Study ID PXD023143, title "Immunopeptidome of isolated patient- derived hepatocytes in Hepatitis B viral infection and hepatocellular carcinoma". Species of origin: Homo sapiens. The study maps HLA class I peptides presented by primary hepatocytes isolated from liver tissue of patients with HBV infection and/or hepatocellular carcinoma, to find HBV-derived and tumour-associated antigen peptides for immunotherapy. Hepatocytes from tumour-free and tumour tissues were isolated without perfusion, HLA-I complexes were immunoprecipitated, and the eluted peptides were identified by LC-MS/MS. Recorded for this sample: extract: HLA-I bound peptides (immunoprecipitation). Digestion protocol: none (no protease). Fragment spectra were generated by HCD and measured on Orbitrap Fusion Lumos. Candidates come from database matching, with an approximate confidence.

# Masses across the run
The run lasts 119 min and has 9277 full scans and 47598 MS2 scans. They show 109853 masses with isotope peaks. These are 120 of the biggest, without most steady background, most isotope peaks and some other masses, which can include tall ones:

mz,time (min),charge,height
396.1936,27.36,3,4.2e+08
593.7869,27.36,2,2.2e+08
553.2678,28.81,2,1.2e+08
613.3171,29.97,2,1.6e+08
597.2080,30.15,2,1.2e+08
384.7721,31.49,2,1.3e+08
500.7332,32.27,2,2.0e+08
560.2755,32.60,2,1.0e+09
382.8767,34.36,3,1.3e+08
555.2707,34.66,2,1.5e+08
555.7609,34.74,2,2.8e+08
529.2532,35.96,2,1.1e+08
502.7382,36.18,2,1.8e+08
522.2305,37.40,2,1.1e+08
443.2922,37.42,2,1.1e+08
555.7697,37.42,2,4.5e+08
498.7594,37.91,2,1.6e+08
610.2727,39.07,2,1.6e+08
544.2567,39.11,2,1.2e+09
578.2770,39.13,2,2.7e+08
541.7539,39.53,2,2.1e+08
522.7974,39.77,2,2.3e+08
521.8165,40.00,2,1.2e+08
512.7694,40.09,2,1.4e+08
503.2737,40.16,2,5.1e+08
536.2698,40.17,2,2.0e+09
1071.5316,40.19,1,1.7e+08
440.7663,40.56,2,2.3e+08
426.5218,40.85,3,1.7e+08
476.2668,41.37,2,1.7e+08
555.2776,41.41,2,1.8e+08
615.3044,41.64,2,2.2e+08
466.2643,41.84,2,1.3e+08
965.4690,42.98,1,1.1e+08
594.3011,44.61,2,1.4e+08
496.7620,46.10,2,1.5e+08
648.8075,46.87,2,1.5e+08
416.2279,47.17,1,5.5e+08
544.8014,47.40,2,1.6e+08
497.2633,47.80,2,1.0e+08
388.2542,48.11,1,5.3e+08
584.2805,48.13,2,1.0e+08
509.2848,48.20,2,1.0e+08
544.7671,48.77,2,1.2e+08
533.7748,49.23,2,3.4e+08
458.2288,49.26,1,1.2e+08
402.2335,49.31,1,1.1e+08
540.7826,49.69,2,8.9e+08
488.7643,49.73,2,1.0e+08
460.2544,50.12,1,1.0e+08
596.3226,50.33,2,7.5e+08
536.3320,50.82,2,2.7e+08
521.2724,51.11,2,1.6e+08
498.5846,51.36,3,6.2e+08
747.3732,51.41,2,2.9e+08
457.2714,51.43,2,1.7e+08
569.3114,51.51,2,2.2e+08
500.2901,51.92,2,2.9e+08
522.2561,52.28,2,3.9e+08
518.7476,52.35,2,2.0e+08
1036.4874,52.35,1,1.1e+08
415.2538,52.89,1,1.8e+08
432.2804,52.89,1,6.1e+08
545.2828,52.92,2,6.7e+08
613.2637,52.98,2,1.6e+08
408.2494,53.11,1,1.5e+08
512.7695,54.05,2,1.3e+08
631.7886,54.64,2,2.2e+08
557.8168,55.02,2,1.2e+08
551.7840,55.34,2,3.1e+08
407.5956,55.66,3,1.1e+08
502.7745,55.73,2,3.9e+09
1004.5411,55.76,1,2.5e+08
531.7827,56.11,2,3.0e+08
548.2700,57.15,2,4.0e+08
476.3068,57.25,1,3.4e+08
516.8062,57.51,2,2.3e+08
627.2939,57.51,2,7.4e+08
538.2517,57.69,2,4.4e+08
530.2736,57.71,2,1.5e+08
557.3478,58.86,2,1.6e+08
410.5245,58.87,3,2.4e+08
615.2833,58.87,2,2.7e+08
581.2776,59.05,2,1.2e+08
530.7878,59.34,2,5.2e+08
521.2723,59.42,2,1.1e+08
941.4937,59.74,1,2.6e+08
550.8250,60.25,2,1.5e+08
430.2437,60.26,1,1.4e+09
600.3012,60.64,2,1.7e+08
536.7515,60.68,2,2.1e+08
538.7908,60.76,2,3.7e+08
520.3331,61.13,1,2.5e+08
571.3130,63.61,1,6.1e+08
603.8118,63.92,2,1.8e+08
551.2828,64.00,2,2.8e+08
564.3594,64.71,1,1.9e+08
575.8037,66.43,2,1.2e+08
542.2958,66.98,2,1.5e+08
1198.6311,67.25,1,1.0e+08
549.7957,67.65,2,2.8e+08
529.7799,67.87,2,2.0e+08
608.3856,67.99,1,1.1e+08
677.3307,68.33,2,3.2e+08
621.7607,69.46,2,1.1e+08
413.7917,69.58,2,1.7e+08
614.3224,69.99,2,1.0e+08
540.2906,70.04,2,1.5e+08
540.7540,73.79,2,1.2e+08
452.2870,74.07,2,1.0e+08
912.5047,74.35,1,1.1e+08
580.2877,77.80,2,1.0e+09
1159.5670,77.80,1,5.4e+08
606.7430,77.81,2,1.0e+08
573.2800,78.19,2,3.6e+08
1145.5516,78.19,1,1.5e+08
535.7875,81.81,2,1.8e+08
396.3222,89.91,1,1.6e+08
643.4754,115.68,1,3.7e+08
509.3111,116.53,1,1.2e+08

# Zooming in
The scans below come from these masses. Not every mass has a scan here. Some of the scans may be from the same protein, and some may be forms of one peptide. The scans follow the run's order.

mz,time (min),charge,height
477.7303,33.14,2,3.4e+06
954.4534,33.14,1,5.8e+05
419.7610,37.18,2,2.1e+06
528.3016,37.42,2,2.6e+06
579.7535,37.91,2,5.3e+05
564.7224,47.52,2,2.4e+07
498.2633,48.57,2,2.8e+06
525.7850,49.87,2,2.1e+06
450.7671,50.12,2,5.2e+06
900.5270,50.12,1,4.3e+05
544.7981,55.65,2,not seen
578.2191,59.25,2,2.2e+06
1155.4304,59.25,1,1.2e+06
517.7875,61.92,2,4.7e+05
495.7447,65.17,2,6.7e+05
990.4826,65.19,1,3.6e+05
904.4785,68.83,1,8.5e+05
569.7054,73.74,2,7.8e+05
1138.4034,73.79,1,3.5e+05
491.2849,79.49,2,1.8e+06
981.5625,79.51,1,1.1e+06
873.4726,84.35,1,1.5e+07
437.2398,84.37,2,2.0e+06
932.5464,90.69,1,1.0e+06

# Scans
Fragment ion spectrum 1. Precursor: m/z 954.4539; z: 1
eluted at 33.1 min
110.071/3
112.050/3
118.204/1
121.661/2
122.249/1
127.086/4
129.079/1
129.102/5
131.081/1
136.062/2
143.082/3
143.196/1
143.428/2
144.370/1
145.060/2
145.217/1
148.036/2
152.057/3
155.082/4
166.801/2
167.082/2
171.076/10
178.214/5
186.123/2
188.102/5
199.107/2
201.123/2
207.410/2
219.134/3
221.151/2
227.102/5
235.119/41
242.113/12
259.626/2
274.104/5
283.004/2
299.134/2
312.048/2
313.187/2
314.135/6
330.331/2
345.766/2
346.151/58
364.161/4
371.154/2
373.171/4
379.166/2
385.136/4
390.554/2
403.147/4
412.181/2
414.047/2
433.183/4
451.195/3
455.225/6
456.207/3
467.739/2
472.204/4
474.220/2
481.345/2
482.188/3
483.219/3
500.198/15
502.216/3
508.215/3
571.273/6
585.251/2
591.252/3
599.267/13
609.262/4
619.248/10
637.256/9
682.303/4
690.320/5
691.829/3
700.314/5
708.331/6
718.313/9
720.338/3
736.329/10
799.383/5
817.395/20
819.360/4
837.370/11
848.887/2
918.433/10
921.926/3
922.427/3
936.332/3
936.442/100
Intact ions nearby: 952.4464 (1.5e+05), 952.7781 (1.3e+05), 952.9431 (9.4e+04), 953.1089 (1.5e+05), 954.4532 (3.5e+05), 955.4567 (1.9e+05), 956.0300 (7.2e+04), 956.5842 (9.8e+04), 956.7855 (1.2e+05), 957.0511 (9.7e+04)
Rank 1: HPESGEVTV
Confidence in the match: 0.99
Protein: Histone acetyltransferase p300 (EP300, Q09472)
Annotation:
imm(H): 110.071
internal SG: 145.060
internal PE-CO: 199.107
y2-H2O: 201.123
y2: 219.134
internal PE: 227.102
b2: 235.119
internal ESG: 274.104
internal PES: 314.135
b3: 364.161
internal PESG: 371.154
internal SGEV: 373.171
internal ESGE: 403.147
b4-H2O: 433.183
b4: 451.195
internal PESGE: 500.198
b5: 508.215
internal PESGEV: 599.267
a6: 609.262
b6-H2O: 619.248
b6: 637.256
a7: 708.331
b7-H2O: 718.313
y7: 720.338
b7: 736.329
y8-H2O: 799.383
y8: 817.395
b8-H2O: 819.360
b8: 837.370
precursor-H2O: 936.442

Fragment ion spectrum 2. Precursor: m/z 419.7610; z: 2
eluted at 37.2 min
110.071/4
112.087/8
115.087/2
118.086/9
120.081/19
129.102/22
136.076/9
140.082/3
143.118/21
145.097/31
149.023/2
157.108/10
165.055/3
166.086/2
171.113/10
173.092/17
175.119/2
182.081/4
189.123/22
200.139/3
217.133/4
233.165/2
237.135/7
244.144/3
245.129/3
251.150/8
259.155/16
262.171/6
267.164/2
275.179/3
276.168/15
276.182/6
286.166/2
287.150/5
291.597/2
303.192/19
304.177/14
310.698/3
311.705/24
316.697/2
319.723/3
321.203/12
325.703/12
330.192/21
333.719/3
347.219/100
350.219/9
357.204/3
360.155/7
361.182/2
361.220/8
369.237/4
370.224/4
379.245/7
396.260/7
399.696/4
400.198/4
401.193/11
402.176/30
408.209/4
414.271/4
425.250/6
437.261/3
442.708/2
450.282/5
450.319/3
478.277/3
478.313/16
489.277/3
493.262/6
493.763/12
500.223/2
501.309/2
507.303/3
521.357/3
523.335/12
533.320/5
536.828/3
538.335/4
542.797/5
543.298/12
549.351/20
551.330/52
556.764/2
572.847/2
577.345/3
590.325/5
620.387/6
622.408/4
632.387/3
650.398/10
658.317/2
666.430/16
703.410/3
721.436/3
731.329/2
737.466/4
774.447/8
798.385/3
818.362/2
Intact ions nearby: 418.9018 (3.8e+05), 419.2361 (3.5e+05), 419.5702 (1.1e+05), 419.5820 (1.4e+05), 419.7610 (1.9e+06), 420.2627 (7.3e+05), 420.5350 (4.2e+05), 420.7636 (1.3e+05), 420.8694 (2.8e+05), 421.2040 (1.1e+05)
Rank 1: TAKLHVAV
Confidence in the match: 0.99
Protein: Interleukin enhancer-binding factor 3 (ILF3, Q12906) (or a close relative)
Annotation:
imm(H): 110.071
y1: 118.086
a2: 145.097
y2-H2O: 171.113
b2: 173.092
y2: 189.123
b5-H2O(2+): 267.164
b5(2+): 276.168
b6-H2O(2+): 316.697
b6(2+): 325.703
y6(2+): 333.719
internal LHV: 350.219
b7(2+): 361.220
y7(2+): 369.237
internal KLH: 379.245
b4-H2O: 396.260
b4: 414.271
y4: 425.250
internal AKLH: 450.282
internal KLHV: 478.313
a5: 523.335
b5-H2O: 533.320
y5: 538.335
b5: 551.330
b6-H2O: 632.387
b6: 650.398
y6: 666.430
b7: 721.436
y7: 737.466

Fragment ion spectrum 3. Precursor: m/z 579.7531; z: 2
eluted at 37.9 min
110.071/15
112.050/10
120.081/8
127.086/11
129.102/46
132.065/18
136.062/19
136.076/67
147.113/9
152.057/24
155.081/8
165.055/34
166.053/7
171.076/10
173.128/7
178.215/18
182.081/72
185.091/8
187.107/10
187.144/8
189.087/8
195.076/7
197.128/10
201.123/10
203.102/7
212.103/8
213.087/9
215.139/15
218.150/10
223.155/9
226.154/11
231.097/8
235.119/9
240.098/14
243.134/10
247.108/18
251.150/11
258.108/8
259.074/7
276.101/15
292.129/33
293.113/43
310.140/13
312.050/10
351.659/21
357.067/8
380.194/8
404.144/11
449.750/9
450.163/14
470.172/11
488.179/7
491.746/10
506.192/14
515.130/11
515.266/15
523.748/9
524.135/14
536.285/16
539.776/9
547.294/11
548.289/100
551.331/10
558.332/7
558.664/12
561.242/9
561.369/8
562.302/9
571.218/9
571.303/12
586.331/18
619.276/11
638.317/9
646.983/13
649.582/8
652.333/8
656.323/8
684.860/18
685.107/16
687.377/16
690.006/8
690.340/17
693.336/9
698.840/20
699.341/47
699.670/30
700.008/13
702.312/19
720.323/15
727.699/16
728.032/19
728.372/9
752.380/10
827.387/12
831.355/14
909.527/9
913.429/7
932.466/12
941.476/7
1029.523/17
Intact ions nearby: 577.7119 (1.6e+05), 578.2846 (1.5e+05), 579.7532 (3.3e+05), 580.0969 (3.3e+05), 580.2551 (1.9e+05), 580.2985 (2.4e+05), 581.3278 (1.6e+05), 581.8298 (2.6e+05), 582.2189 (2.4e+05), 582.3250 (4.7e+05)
Rank 1: LTEM[Oxidation]QTEQY
Confidence in the match: 0.99
Protein: AFG1-like ATPase (AFG1L, Q8WV93)
Annotation:
imm(Y): 136.076
y1: 182.081
a2: 187.144
b2-H2O: 197.128
b2: 215.139
y2-H2O: 292.129
y2-NH3: 293.113
y2: 310.140
b5: 619.276
b6-CH4SO: 656.323
b6-H2O: 702.312
b6: 720.323
b7-H2O: 831.355
b8-CH4SO: 913.429

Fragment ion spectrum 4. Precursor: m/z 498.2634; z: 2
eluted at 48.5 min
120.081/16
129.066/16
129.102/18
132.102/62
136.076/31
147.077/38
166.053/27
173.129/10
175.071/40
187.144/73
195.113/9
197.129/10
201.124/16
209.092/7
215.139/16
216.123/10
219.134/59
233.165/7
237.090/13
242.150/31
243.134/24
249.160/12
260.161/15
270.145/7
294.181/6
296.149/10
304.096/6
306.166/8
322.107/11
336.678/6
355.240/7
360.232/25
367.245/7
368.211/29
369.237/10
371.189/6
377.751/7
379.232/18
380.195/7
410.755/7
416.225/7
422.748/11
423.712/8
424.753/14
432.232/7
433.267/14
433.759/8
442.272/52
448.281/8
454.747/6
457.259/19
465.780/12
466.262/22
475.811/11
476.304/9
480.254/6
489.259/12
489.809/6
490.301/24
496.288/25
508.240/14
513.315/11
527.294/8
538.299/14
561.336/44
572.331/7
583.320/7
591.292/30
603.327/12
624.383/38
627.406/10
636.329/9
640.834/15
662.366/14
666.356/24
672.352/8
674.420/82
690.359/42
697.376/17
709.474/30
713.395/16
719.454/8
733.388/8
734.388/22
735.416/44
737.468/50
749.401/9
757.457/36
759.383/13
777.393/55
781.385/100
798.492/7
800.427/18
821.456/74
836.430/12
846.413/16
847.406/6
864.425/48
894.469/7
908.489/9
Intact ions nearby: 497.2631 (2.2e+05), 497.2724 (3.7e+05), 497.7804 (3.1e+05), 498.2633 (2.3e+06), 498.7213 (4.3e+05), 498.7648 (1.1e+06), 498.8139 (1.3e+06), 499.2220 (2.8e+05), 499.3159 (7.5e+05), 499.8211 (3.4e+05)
Rank 1: SSM[Oxidation]LRVSSL
Confidence in the match: 0.99
Protein: Solute carrier organic anion transporter family member 1B1 (SLCO1B1, Q9Y6L6)
Annotation:
y1: 132.102
a2: 147.077
b2: 175.071
y2-H2O: 201.124
y2: 219.134
b5(2+): 296.149
b3-H2O: 304.096
y3: 306.166
b3: 322.107
b6-H2O(2+): 336.678
b7-H2O(2+): 380.195
y8-CH4SO(2+): 422.748
b8-H2O(2+): 423.712
y8(2+): 454.747
precursor-CH4SO(2+): 466.262
precursor-H2O(2+): 489.259
b5-CH4SO: 527.294
y5: 561.336
b5: 591.292
a6: 662.366
b6-H2O: 672.352
y6: 674.420
b6: 690.359
b7-CH4SO: 713.395
a7: 749.401
y7-CH4SO: 757.457
b7-H2O: 759.383
b7: 777.393
b8-CH4SO: 800.427
y7: 821.456
a8: 836.430
b8-H2O: 846.413
b8-NH3: 847.406
b8: 864.425
y8: 908.489
Likely co-fragmented peptide: RPLEKIQL/2 at m/z 498.81, with y2 260.161, b3 367.245, b4 496.288, b5 624.383, b6 737.468

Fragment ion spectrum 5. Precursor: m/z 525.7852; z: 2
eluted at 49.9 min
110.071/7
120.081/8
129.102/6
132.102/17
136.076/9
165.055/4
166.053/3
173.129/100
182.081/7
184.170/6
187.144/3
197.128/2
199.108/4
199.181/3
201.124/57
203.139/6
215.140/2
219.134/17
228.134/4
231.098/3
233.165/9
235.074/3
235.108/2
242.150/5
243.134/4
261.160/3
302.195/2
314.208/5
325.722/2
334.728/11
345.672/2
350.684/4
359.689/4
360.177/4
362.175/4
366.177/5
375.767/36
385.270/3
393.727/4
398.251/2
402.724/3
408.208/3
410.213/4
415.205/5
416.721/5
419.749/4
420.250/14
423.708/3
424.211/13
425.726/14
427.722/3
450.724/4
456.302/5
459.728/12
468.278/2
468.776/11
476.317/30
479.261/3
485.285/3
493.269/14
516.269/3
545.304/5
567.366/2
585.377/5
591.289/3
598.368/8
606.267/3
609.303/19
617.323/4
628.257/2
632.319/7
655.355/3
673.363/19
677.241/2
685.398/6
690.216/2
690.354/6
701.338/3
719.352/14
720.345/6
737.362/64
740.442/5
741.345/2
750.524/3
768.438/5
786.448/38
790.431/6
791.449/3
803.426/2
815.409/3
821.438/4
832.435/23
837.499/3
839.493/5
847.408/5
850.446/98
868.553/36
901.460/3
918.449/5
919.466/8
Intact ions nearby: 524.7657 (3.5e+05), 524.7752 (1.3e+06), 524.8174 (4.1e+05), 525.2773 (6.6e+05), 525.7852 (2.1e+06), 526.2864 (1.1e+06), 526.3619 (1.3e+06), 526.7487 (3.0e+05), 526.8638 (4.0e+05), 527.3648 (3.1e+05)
Rank 1: SLLQRSM[Oxidation]SL
Confidence in the match: 0.99
Protein: Phosphatidylinositol 4-kinase alpha (PI4KA, P42356) (or a close relative)
Annotation:
y1: 132.102
a2: 173.129
b2: 201.124
y2: 219.134
internal SM[Oxidation]: 235.074
internal LQ: 242.150
b3: 314.208
y6-H2O(2+): 360.177
y7-CH4SO(2+): 393.727
internal LQR: 398.251
b7-NH3(2+): 408.208
b7(2+): 416.721
y7(2+): 425.726
internal LQRS: 485.285
y5-CH4SO: 545.304
y5-H2O: 591.289
b5: 598.368
y5: 609.303
y6-CH4SO: 673.363
b6: 685.398
y6-H2O: 719.352
y6: 737.362
b7-CH4SO: 768.438
y7-CH4SO: 786.448
b7-NH3: 815.409
b7: 832.435
y7: 850.446
b8-H2O: 901.460
b8: 919.466

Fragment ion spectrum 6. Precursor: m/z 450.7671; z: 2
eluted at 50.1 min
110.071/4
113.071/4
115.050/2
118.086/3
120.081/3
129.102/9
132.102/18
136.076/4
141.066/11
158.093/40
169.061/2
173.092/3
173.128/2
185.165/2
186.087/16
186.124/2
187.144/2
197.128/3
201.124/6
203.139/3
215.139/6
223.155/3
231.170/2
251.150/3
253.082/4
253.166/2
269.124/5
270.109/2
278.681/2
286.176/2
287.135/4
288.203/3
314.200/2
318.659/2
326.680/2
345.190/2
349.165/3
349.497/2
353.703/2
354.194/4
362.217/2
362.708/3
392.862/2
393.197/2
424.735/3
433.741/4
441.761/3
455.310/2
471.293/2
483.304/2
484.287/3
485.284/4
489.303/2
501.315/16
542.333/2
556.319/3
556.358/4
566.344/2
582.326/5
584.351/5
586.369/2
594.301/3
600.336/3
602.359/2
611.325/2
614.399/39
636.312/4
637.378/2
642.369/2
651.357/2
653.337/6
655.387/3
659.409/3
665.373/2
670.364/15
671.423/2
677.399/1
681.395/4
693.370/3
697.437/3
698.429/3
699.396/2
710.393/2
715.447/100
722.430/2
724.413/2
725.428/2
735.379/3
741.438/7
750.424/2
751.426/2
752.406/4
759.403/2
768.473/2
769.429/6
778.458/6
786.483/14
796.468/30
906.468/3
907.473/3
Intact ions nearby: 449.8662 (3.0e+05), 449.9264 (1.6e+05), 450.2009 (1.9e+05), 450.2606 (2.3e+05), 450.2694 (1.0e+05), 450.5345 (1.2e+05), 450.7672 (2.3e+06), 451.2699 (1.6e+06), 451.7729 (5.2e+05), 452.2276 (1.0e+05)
Rank 1: NATIRNVL
Confidence in the match: 0.99
Protein: Phosphatidylinositol 4-kinase alpha (PI4KA, P42356) (or a close relative)
Annotation:
y1: 132.102
a2: 158.093
b2-NH3: 169.061
internal AT: 173.092
b2: 186.087
internal TI-CO: 187.144
internal TI-H2O: 197.128
internal TI: 215.139
y2: 231.170
b3-H2O: 269.124
b3-NH3: 270.109
internal ATI: 286.176
b3: 287.135
b6-H2O(2+): 326.680
precursor-H2O(2+): 441.761
y4-H2O: 483.304
y4-NH3: 484.287
internal TIRN: 485.284
y4: 501.315
b5: 556.319
y5: 614.399
a6: 642.369
b6-NH3: 653.337
b6: 670.364
y6-H2O: 697.437
y6: 715.447
a7: 741.438
b7-H2O: 751.426
b7-NH3: 752.406
y7-H2O: 768.473
b7: 769.429
y7: 786.483

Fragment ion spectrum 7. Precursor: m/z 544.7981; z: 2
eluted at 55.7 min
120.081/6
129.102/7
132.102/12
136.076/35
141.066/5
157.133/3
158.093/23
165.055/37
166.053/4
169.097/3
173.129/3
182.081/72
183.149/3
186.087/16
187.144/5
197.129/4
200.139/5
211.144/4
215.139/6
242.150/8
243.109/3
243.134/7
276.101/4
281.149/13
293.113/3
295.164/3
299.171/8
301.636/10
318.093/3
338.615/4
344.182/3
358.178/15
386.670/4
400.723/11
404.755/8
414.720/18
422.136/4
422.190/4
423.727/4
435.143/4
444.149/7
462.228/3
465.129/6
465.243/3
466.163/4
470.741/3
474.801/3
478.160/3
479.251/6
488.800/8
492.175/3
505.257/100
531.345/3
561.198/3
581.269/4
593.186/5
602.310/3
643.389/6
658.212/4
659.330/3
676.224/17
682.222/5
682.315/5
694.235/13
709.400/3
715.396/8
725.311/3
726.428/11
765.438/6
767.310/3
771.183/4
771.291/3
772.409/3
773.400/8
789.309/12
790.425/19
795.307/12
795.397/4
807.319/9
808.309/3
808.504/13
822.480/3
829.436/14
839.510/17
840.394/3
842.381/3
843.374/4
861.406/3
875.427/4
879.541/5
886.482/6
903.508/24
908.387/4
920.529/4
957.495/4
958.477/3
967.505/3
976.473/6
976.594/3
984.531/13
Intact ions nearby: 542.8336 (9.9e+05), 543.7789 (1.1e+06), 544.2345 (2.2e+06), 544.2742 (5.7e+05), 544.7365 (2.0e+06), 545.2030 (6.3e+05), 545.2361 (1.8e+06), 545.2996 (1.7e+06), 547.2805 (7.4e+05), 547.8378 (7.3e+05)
Rank 1: NALM[Oxidation]RLNQL
Confidence in the match: 0.60
Also possible: NALM[Oxidation]RLNQI [0.35]
Protein: Interleukin enhancer-binding factor 3 (ILF3, Q12906) (or a close relative)
Annotation (best match):
y1: 132.102
a2: 158.093
b2: 186.087
y2-H2O: 242.150
y2-NH3: 243.134
b3: 299.171
b8-NH3(2+): 470.741
b8(2+): 479.251
b5: 602.310
y5: 643.389
b6: 715.396
y6-CH4SO: 726.428
b7-CH4SO: 765.438
y6-NH3: 773.400
y6: 790.425
b7: 829.436
y7-CH4SO: 839.510
y7-NH3: 886.482
y7: 903.508
b8: 957.495
Likely co-fragmented peptide: DSDM[Oxidation]QTLVY/2 at m/z 544.23, with y1 182.081, y2 281.149, b3 318.093, b4 465.129, b5 593.186, b6 694.235, b7 807.319

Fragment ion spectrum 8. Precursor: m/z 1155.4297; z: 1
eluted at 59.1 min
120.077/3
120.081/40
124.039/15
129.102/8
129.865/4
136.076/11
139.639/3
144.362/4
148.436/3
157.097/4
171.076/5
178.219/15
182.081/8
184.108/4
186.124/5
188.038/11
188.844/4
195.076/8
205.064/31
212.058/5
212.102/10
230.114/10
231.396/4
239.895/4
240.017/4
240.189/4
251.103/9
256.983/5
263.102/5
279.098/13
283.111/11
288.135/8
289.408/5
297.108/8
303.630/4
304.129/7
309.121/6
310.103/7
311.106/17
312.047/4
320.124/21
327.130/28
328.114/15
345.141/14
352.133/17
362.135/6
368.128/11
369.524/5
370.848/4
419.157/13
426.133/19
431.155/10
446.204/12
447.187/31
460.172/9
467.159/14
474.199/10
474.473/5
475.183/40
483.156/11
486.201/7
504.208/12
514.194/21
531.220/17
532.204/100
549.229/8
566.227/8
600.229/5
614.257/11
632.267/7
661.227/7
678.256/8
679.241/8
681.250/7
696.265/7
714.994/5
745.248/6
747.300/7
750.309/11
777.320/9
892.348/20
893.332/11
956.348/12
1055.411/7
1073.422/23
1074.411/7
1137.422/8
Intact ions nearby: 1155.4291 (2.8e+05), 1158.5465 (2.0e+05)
Rank 1: QTDFGM[Oxidation]YDY
Confidence in the match: 0.99
Protein: Phosphatidylinositol 4-kinase alpha (PI4KA, P42356) (or a close relative)
Annotation:
imm(F): 120.081
imm(Y): 136.076
y1: 182.081
b2: 230.114
y2-H2O: 279.098
y2: 297.108
internal DFG: 320.124
b3: 345.141
internal FGM[Oxidation]: 352.133
internal GM[Oxidation]Y: 368.128
internal M[Oxidation]YD: 426.133
y3: 460.172
internal DFGM[Oxidation]: 467.159
b4-H2O: 474.199
b4-NH3: 475.183
internal GM[Oxidation]YD: 483.156
b5-H2O: 531.220
b5-NH3: 532.204
b5: 549.229
y5-CH4SO: 600.229
b6-CH4SO: 632.267
b6-H2O: 678.256
b6-NH3: 679.241
b6: 696.265
y6-CH4SO: 747.300
b8-H2O: 956.348
precursor-H2O: 1137.422

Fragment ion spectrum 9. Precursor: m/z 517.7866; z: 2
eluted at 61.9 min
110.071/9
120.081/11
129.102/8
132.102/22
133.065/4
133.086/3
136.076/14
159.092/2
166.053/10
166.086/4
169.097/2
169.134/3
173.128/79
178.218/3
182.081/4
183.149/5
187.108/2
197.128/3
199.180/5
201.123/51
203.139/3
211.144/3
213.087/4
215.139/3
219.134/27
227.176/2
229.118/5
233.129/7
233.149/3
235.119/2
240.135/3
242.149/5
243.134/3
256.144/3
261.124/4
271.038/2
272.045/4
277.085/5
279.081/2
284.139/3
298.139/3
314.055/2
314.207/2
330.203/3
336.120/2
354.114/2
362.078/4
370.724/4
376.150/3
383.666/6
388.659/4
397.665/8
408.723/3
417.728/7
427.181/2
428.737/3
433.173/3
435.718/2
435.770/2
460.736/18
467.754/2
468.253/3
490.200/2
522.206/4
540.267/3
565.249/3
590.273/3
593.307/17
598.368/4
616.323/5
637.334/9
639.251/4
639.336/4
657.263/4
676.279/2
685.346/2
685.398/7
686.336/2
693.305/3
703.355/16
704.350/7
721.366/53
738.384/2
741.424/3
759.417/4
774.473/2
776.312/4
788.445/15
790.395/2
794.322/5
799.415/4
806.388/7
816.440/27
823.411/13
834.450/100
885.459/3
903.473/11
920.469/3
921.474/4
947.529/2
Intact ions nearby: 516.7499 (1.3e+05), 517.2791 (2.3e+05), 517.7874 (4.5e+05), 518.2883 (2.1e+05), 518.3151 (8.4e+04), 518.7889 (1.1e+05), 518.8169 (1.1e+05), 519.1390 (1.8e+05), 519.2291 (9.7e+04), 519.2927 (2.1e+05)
Relative to scan 5, this peptide measures about 16.00 Da lighter. The peaks in common include scan 5's b2, b3, b5, b6, y1 and y2. Shifted by that mass, divided by the ion's charge: scan 5's b7 to 816.440, b7(2+) to 408.723, b8 to 903.473, y5 to 593.307, y6 to 721.366.
Rank 1: SLLQRSMSL
Confidence in the match: 0.99
Protein: Phosphatidylinositol 4-kinase alpha (PI4KA, P42356) (or a close relative)
Annotation:
y1: 132.102
a2: 173.128
internal LL-CO: 199.180
b2: 201.123
y2: 219.134
internal LL: 227.176
internal LQ: 242.149
b3: 314.207
b7(2+): 408.723
y7(2+): 417.728
y5: 593.307
b5: 598.368
b6: 685.398
y6-H2O: 703.355
y6: 721.366
a7: 788.445
b7-NH3: 799.415
b7: 816.440
y7: 834.450
b8-H2O: 885.459
b8: 903.473
y8: 947.529

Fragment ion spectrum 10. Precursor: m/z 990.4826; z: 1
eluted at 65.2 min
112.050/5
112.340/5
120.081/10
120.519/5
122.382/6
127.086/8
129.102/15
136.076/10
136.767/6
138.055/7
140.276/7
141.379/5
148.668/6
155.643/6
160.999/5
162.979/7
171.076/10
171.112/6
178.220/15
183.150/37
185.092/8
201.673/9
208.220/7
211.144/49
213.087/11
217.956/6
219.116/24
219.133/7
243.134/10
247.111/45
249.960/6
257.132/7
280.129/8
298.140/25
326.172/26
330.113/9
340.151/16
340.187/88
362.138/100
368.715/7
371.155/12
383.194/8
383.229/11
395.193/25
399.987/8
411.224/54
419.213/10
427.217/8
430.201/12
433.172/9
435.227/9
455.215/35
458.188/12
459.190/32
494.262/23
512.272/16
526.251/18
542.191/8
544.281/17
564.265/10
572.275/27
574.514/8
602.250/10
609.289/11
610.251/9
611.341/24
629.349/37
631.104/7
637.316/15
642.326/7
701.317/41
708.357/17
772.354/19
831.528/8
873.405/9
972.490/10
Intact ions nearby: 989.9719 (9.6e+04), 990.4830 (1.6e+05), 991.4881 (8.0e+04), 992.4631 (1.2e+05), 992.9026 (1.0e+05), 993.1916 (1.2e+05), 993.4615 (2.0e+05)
Rank 1: M[Oxidation]VDPLEATV
Confidence in the match: 0.99
Protein: Adhesion G protein-coupled receptor F5 (ADGRF5, Q8IZF2)
Annotation:
a2: 219.116
y2: 219.133
b2: 247.111
b3-CH4SO: 298.140
internal DPL: 326.172
internal PLE: 340.187
b3: 362.138
b4-CH4SO: 395.193
internal PLEA: 411.224
y4: 419.213
internal DPLE: 455.215
b4: 459.190
internal PLEAT: 512.272
a5: 544.281
b5: 572.275
y6-H2O: 611.341
y6: 629.349
b6-CH4SO: 637.316
b6: 701.317
b7-CH4SO: 708.357
b7: 772.354
b8: 873.405

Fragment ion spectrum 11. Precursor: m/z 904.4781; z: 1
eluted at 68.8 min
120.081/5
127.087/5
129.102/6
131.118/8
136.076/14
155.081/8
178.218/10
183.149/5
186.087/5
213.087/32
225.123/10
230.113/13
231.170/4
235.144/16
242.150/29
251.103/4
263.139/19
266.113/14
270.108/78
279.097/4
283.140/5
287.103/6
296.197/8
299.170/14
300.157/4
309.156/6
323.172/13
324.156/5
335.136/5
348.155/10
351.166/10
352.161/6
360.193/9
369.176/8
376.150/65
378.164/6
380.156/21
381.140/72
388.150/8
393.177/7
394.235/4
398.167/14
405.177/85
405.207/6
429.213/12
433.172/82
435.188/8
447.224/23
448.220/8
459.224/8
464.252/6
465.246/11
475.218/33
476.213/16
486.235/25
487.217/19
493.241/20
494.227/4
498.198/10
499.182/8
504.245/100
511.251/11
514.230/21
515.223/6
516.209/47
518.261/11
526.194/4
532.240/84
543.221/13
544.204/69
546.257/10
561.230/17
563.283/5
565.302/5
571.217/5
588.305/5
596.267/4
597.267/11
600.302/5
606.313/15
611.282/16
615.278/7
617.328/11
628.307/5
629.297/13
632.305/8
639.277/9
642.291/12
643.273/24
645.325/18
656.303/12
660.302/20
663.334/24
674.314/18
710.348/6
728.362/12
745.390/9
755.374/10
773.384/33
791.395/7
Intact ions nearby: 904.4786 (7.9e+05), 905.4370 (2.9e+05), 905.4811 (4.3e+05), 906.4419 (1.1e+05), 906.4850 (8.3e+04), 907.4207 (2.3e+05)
Rank 1: IQGPDYVL
Confidence in the match: 0.90
Protein: Proteasome subunit beta type-2 (PSMB2, P49721)
Annotation:
imm(Y): 136.076
y2: 231.170
b2: 242.150
b3: 299.170
y3: 394.235
b5-H2O: 493.241
b5-NH3: 494.227
b5: 511.251
y5-H2O: 588.305
y5: 606.313
y6-H2O: 645.325
b6-H2O: 656.303
y6: 663.334
b6: 674.314
a7: 745.390
b7-H2O: 755.374
b7: 773.384
y7: 791.395

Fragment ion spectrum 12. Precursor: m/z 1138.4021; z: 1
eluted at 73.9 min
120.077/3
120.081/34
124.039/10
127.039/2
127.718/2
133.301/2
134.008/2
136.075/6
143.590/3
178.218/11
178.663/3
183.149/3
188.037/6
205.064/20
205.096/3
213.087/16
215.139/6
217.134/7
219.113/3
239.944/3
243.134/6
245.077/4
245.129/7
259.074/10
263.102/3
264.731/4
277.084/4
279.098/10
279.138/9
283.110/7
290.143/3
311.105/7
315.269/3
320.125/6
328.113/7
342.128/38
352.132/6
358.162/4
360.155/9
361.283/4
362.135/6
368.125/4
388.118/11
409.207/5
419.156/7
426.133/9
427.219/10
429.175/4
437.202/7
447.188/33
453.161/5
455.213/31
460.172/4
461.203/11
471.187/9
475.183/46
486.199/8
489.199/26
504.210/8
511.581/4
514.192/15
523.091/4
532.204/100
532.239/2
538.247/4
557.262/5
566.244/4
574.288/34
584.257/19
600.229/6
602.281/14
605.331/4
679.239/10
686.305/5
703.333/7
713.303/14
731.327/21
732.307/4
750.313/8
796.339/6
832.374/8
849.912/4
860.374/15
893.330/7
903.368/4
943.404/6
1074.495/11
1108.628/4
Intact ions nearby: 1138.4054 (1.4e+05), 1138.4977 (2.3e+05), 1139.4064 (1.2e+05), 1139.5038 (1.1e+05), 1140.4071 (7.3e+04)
Against scan 8, the neutral mass is about 17.03 Da lighter. The peaks in common include that scan's y3. Moved by the same mass: scan 8's b2 to 213.087, b3 to 328.113, b5 to 532.204, b6 to 679.239.
Rank 1: [Gln->pyro-Glu]-QTDFGM[Oxidation]YDY
Confidence in the match: 0.99
Protein: Phosphatidylinositol 4-kinase alpha (PI4KA, P42356) (or a close relative)
Annotation:
imm(F): 120.081
imm(Y): 136.075
b2: 213.087
y2-H2O: 279.098
internal DFG: 320.125
b3: 328.113
internal FGM[Oxidation]: 352.132
internal GM[Oxidation]Y: 368.125
internal M[Oxidation]YD: 426.133
a4: 447.188
y3: 460.172
b4: 475.183
a5: 504.210
b5-H2O: 514.192
b5: 532.204
y5-CH4SO: 600.229
b6: 679.239
b8-CH4SO: 893.330

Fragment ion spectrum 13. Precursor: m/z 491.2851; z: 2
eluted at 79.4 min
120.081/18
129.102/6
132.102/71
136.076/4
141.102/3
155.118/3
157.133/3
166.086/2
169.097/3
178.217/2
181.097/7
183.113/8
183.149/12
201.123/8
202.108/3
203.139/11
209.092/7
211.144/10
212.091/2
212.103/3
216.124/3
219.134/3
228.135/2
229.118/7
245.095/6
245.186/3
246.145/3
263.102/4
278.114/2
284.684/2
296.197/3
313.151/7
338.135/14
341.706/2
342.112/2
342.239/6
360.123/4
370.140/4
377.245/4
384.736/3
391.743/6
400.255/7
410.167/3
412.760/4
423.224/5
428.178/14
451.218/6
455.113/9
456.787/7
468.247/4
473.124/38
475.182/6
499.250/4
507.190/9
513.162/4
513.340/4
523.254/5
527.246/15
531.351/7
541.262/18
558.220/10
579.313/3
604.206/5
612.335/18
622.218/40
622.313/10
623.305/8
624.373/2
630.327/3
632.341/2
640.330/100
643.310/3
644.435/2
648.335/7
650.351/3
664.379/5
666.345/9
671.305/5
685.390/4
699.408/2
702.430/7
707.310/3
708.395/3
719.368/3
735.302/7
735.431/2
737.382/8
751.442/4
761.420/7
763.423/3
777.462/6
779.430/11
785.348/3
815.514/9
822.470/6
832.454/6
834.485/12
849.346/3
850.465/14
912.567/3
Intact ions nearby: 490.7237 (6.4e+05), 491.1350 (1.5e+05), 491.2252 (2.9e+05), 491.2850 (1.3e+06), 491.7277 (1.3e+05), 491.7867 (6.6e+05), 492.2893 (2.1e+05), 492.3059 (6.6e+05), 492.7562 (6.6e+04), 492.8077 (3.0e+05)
Rank 1: [Gln->pyro-Glu]-QPELKSLAL
Confidence in the match: 0.99
Protein: Solute carrier organic anion transporter family member 1B1 (SLCO1B1, Q9Y6L6)
Annotation:
y1: 132.102
a2: 181.097
y2: 203.139
b2: 209.092
b3: 338.135
internal KSLA: 400.255
a4: 423.224
b4: 451.218
y5-H2O: 513.340
y5: 531.351
b5: 579.313
y6: 644.435
b6-H2O: 648.335
b6: 666.345
b7-H2O: 761.420
b7: 779.430
a8: 822.470
b8-H2O: 832.454
b8: 850.465

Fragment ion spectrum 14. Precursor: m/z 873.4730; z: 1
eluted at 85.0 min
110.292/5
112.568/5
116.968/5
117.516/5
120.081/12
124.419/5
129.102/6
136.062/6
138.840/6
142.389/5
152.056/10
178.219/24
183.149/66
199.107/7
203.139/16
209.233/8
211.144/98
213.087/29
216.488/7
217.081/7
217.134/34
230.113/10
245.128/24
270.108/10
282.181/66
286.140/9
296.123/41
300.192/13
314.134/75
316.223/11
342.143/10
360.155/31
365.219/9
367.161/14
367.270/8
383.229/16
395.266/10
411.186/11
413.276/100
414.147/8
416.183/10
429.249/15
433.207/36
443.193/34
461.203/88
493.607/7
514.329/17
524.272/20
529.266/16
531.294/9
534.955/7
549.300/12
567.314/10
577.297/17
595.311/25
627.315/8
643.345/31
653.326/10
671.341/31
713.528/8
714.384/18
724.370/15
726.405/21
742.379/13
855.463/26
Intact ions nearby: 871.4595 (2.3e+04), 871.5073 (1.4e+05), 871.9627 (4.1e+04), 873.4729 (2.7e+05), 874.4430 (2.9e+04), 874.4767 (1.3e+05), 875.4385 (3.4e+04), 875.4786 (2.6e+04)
Rank 1: FPDTPLAL
Confidence in the match: 0.99
Protein: Interleukin enhancer-binding factor 3 (ILF3, Q12906)
Annotation:
imm(F): 120.081
y2: 203.139
a2: 217.134
b2: 245.128
internal PLA: 282.181
internal PDT-H2O: 296.123
internal PDT: 314.134
y3: 316.223
b3: 360.155
internal TPLA: 383.229
y4-H2O: 395.266
internal PDTP: 411.186
y4: 413.276
a4: 433.207
b4-H2O: 443.193
b4: 461.203
y5: 514.329
internal PDTPL: 524.272
internal PDTPLA: 595.311
a6: 643.345
b6-H2O: 653.326
b6: 671.341
a7: 714.384
b7-H2O: 724.370
y7: 726.405
b7: 742.379
precursor-H2O: 855.463

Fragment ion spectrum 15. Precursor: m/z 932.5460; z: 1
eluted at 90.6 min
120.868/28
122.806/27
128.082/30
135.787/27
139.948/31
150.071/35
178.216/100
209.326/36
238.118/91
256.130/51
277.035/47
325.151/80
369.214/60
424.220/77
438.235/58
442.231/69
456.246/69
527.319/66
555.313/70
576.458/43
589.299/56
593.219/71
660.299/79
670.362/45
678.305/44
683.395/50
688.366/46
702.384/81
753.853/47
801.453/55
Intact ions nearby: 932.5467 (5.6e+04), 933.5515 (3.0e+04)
Rank 1: LPSASVFVL
Confidence in the match: 0.60
Also possible: GALDVVFVI [0.40]
Protein: Nuclear pore complex protein Nup153 (NUP153, P49790), if the peptide is right
Annotation (best match):
internal PSA-H2O: 238.118
internal PSA: 256.130
b4: 369.214
b5-H2O: 438.235
internal PSASV: 442.231
b5: 456.246
a6: 527.319
b6: 555.313
internal PSASVF: 589.299
b7: 702.384
b8: 801.453

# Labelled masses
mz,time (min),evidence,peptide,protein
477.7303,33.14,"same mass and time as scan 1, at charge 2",HPESGEVTV,EP300
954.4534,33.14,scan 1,HPESGEVTV,EP300
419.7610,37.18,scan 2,TAKLHVAV,ILF3 (or a close relative)
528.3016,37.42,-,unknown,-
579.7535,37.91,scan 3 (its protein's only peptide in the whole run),LTEM[Oxidation]QTEQY,AFG1L (rests on one peptide)
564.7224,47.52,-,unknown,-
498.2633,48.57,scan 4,SSM[Oxidation]LRVSSL,SLCO1B1
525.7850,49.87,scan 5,SLLQRSM[Oxidation]SL,PI4KA (or a close relative)
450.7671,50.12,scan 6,NATIRNVL,PI4KA (or a close relative)
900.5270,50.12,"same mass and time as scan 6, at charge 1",NATIRNVL,PI4KA (or a close relative)
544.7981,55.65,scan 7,NALM[Oxidation]RLNQL (I or L uncertain),ILF3 (or a close relative)
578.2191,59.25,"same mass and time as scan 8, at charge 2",QTDFGM[Oxidation]YDY,PI4KA (or a close relative)
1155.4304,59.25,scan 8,QTDFGM[Oxidation]YDY,PI4KA (or a close relative)
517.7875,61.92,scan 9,SLLQRSMSL,PI4KA (or a close relative)
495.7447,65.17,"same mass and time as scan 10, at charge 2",M[Oxidation]VDPLEATV,ADGRF5
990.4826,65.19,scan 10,M[Oxidation]VDPLEATV,ADGRF5
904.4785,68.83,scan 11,IQGPDYVL,PSMB2
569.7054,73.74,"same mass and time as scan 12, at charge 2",[Gln->pyro-Glu]-QTDFGM[Oxidation]YDY,PI4KA (or a close relative)
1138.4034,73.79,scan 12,[Gln->pyro-Glu]-QTDFGM[Oxidation]YDY,PI4KA (or a close relative)
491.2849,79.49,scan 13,[Gln->pyro-Glu]-QPELKSLAL,SLCO1B1
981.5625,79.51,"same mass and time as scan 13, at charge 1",[Gln->pyro-Glu]-QPELKSLAL,SLCO1B1
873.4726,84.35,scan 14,FPDTPLAL,ILF3
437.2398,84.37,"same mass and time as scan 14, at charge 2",FPDTPLAL,ILF3
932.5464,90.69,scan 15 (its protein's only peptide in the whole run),LPSASVFVL (uncertain),"NUP153, if the peptide is right (rests on one peptide)"

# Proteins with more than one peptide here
- Scans 2, 7 and 14: 3 peptides of Interleukin enhancer-binding factor 3 (ILF3, Q12906). These scans cover residues 404-412, 452-459 and 589-596 of its 894 residues. 2 of the peptides could also come from a close relative.
- Scans 4 and 13: 2 peptides of Solute carrier organic anion transporter family member 1B1 (SLCO1B1, Q9Y6L6). These scans cover residues 564-572 and 629-637 of its 691 residues.
- Scans 5, 6, 8, 9 and 12: 3 peptides of Phosphatidylinositol 4-kinase alpha (PI4KA, P42356). These scans cover residues 1322-1330, 1367-1374 and 1911-1919 of its 2102 residues. Each could also come from a close relative.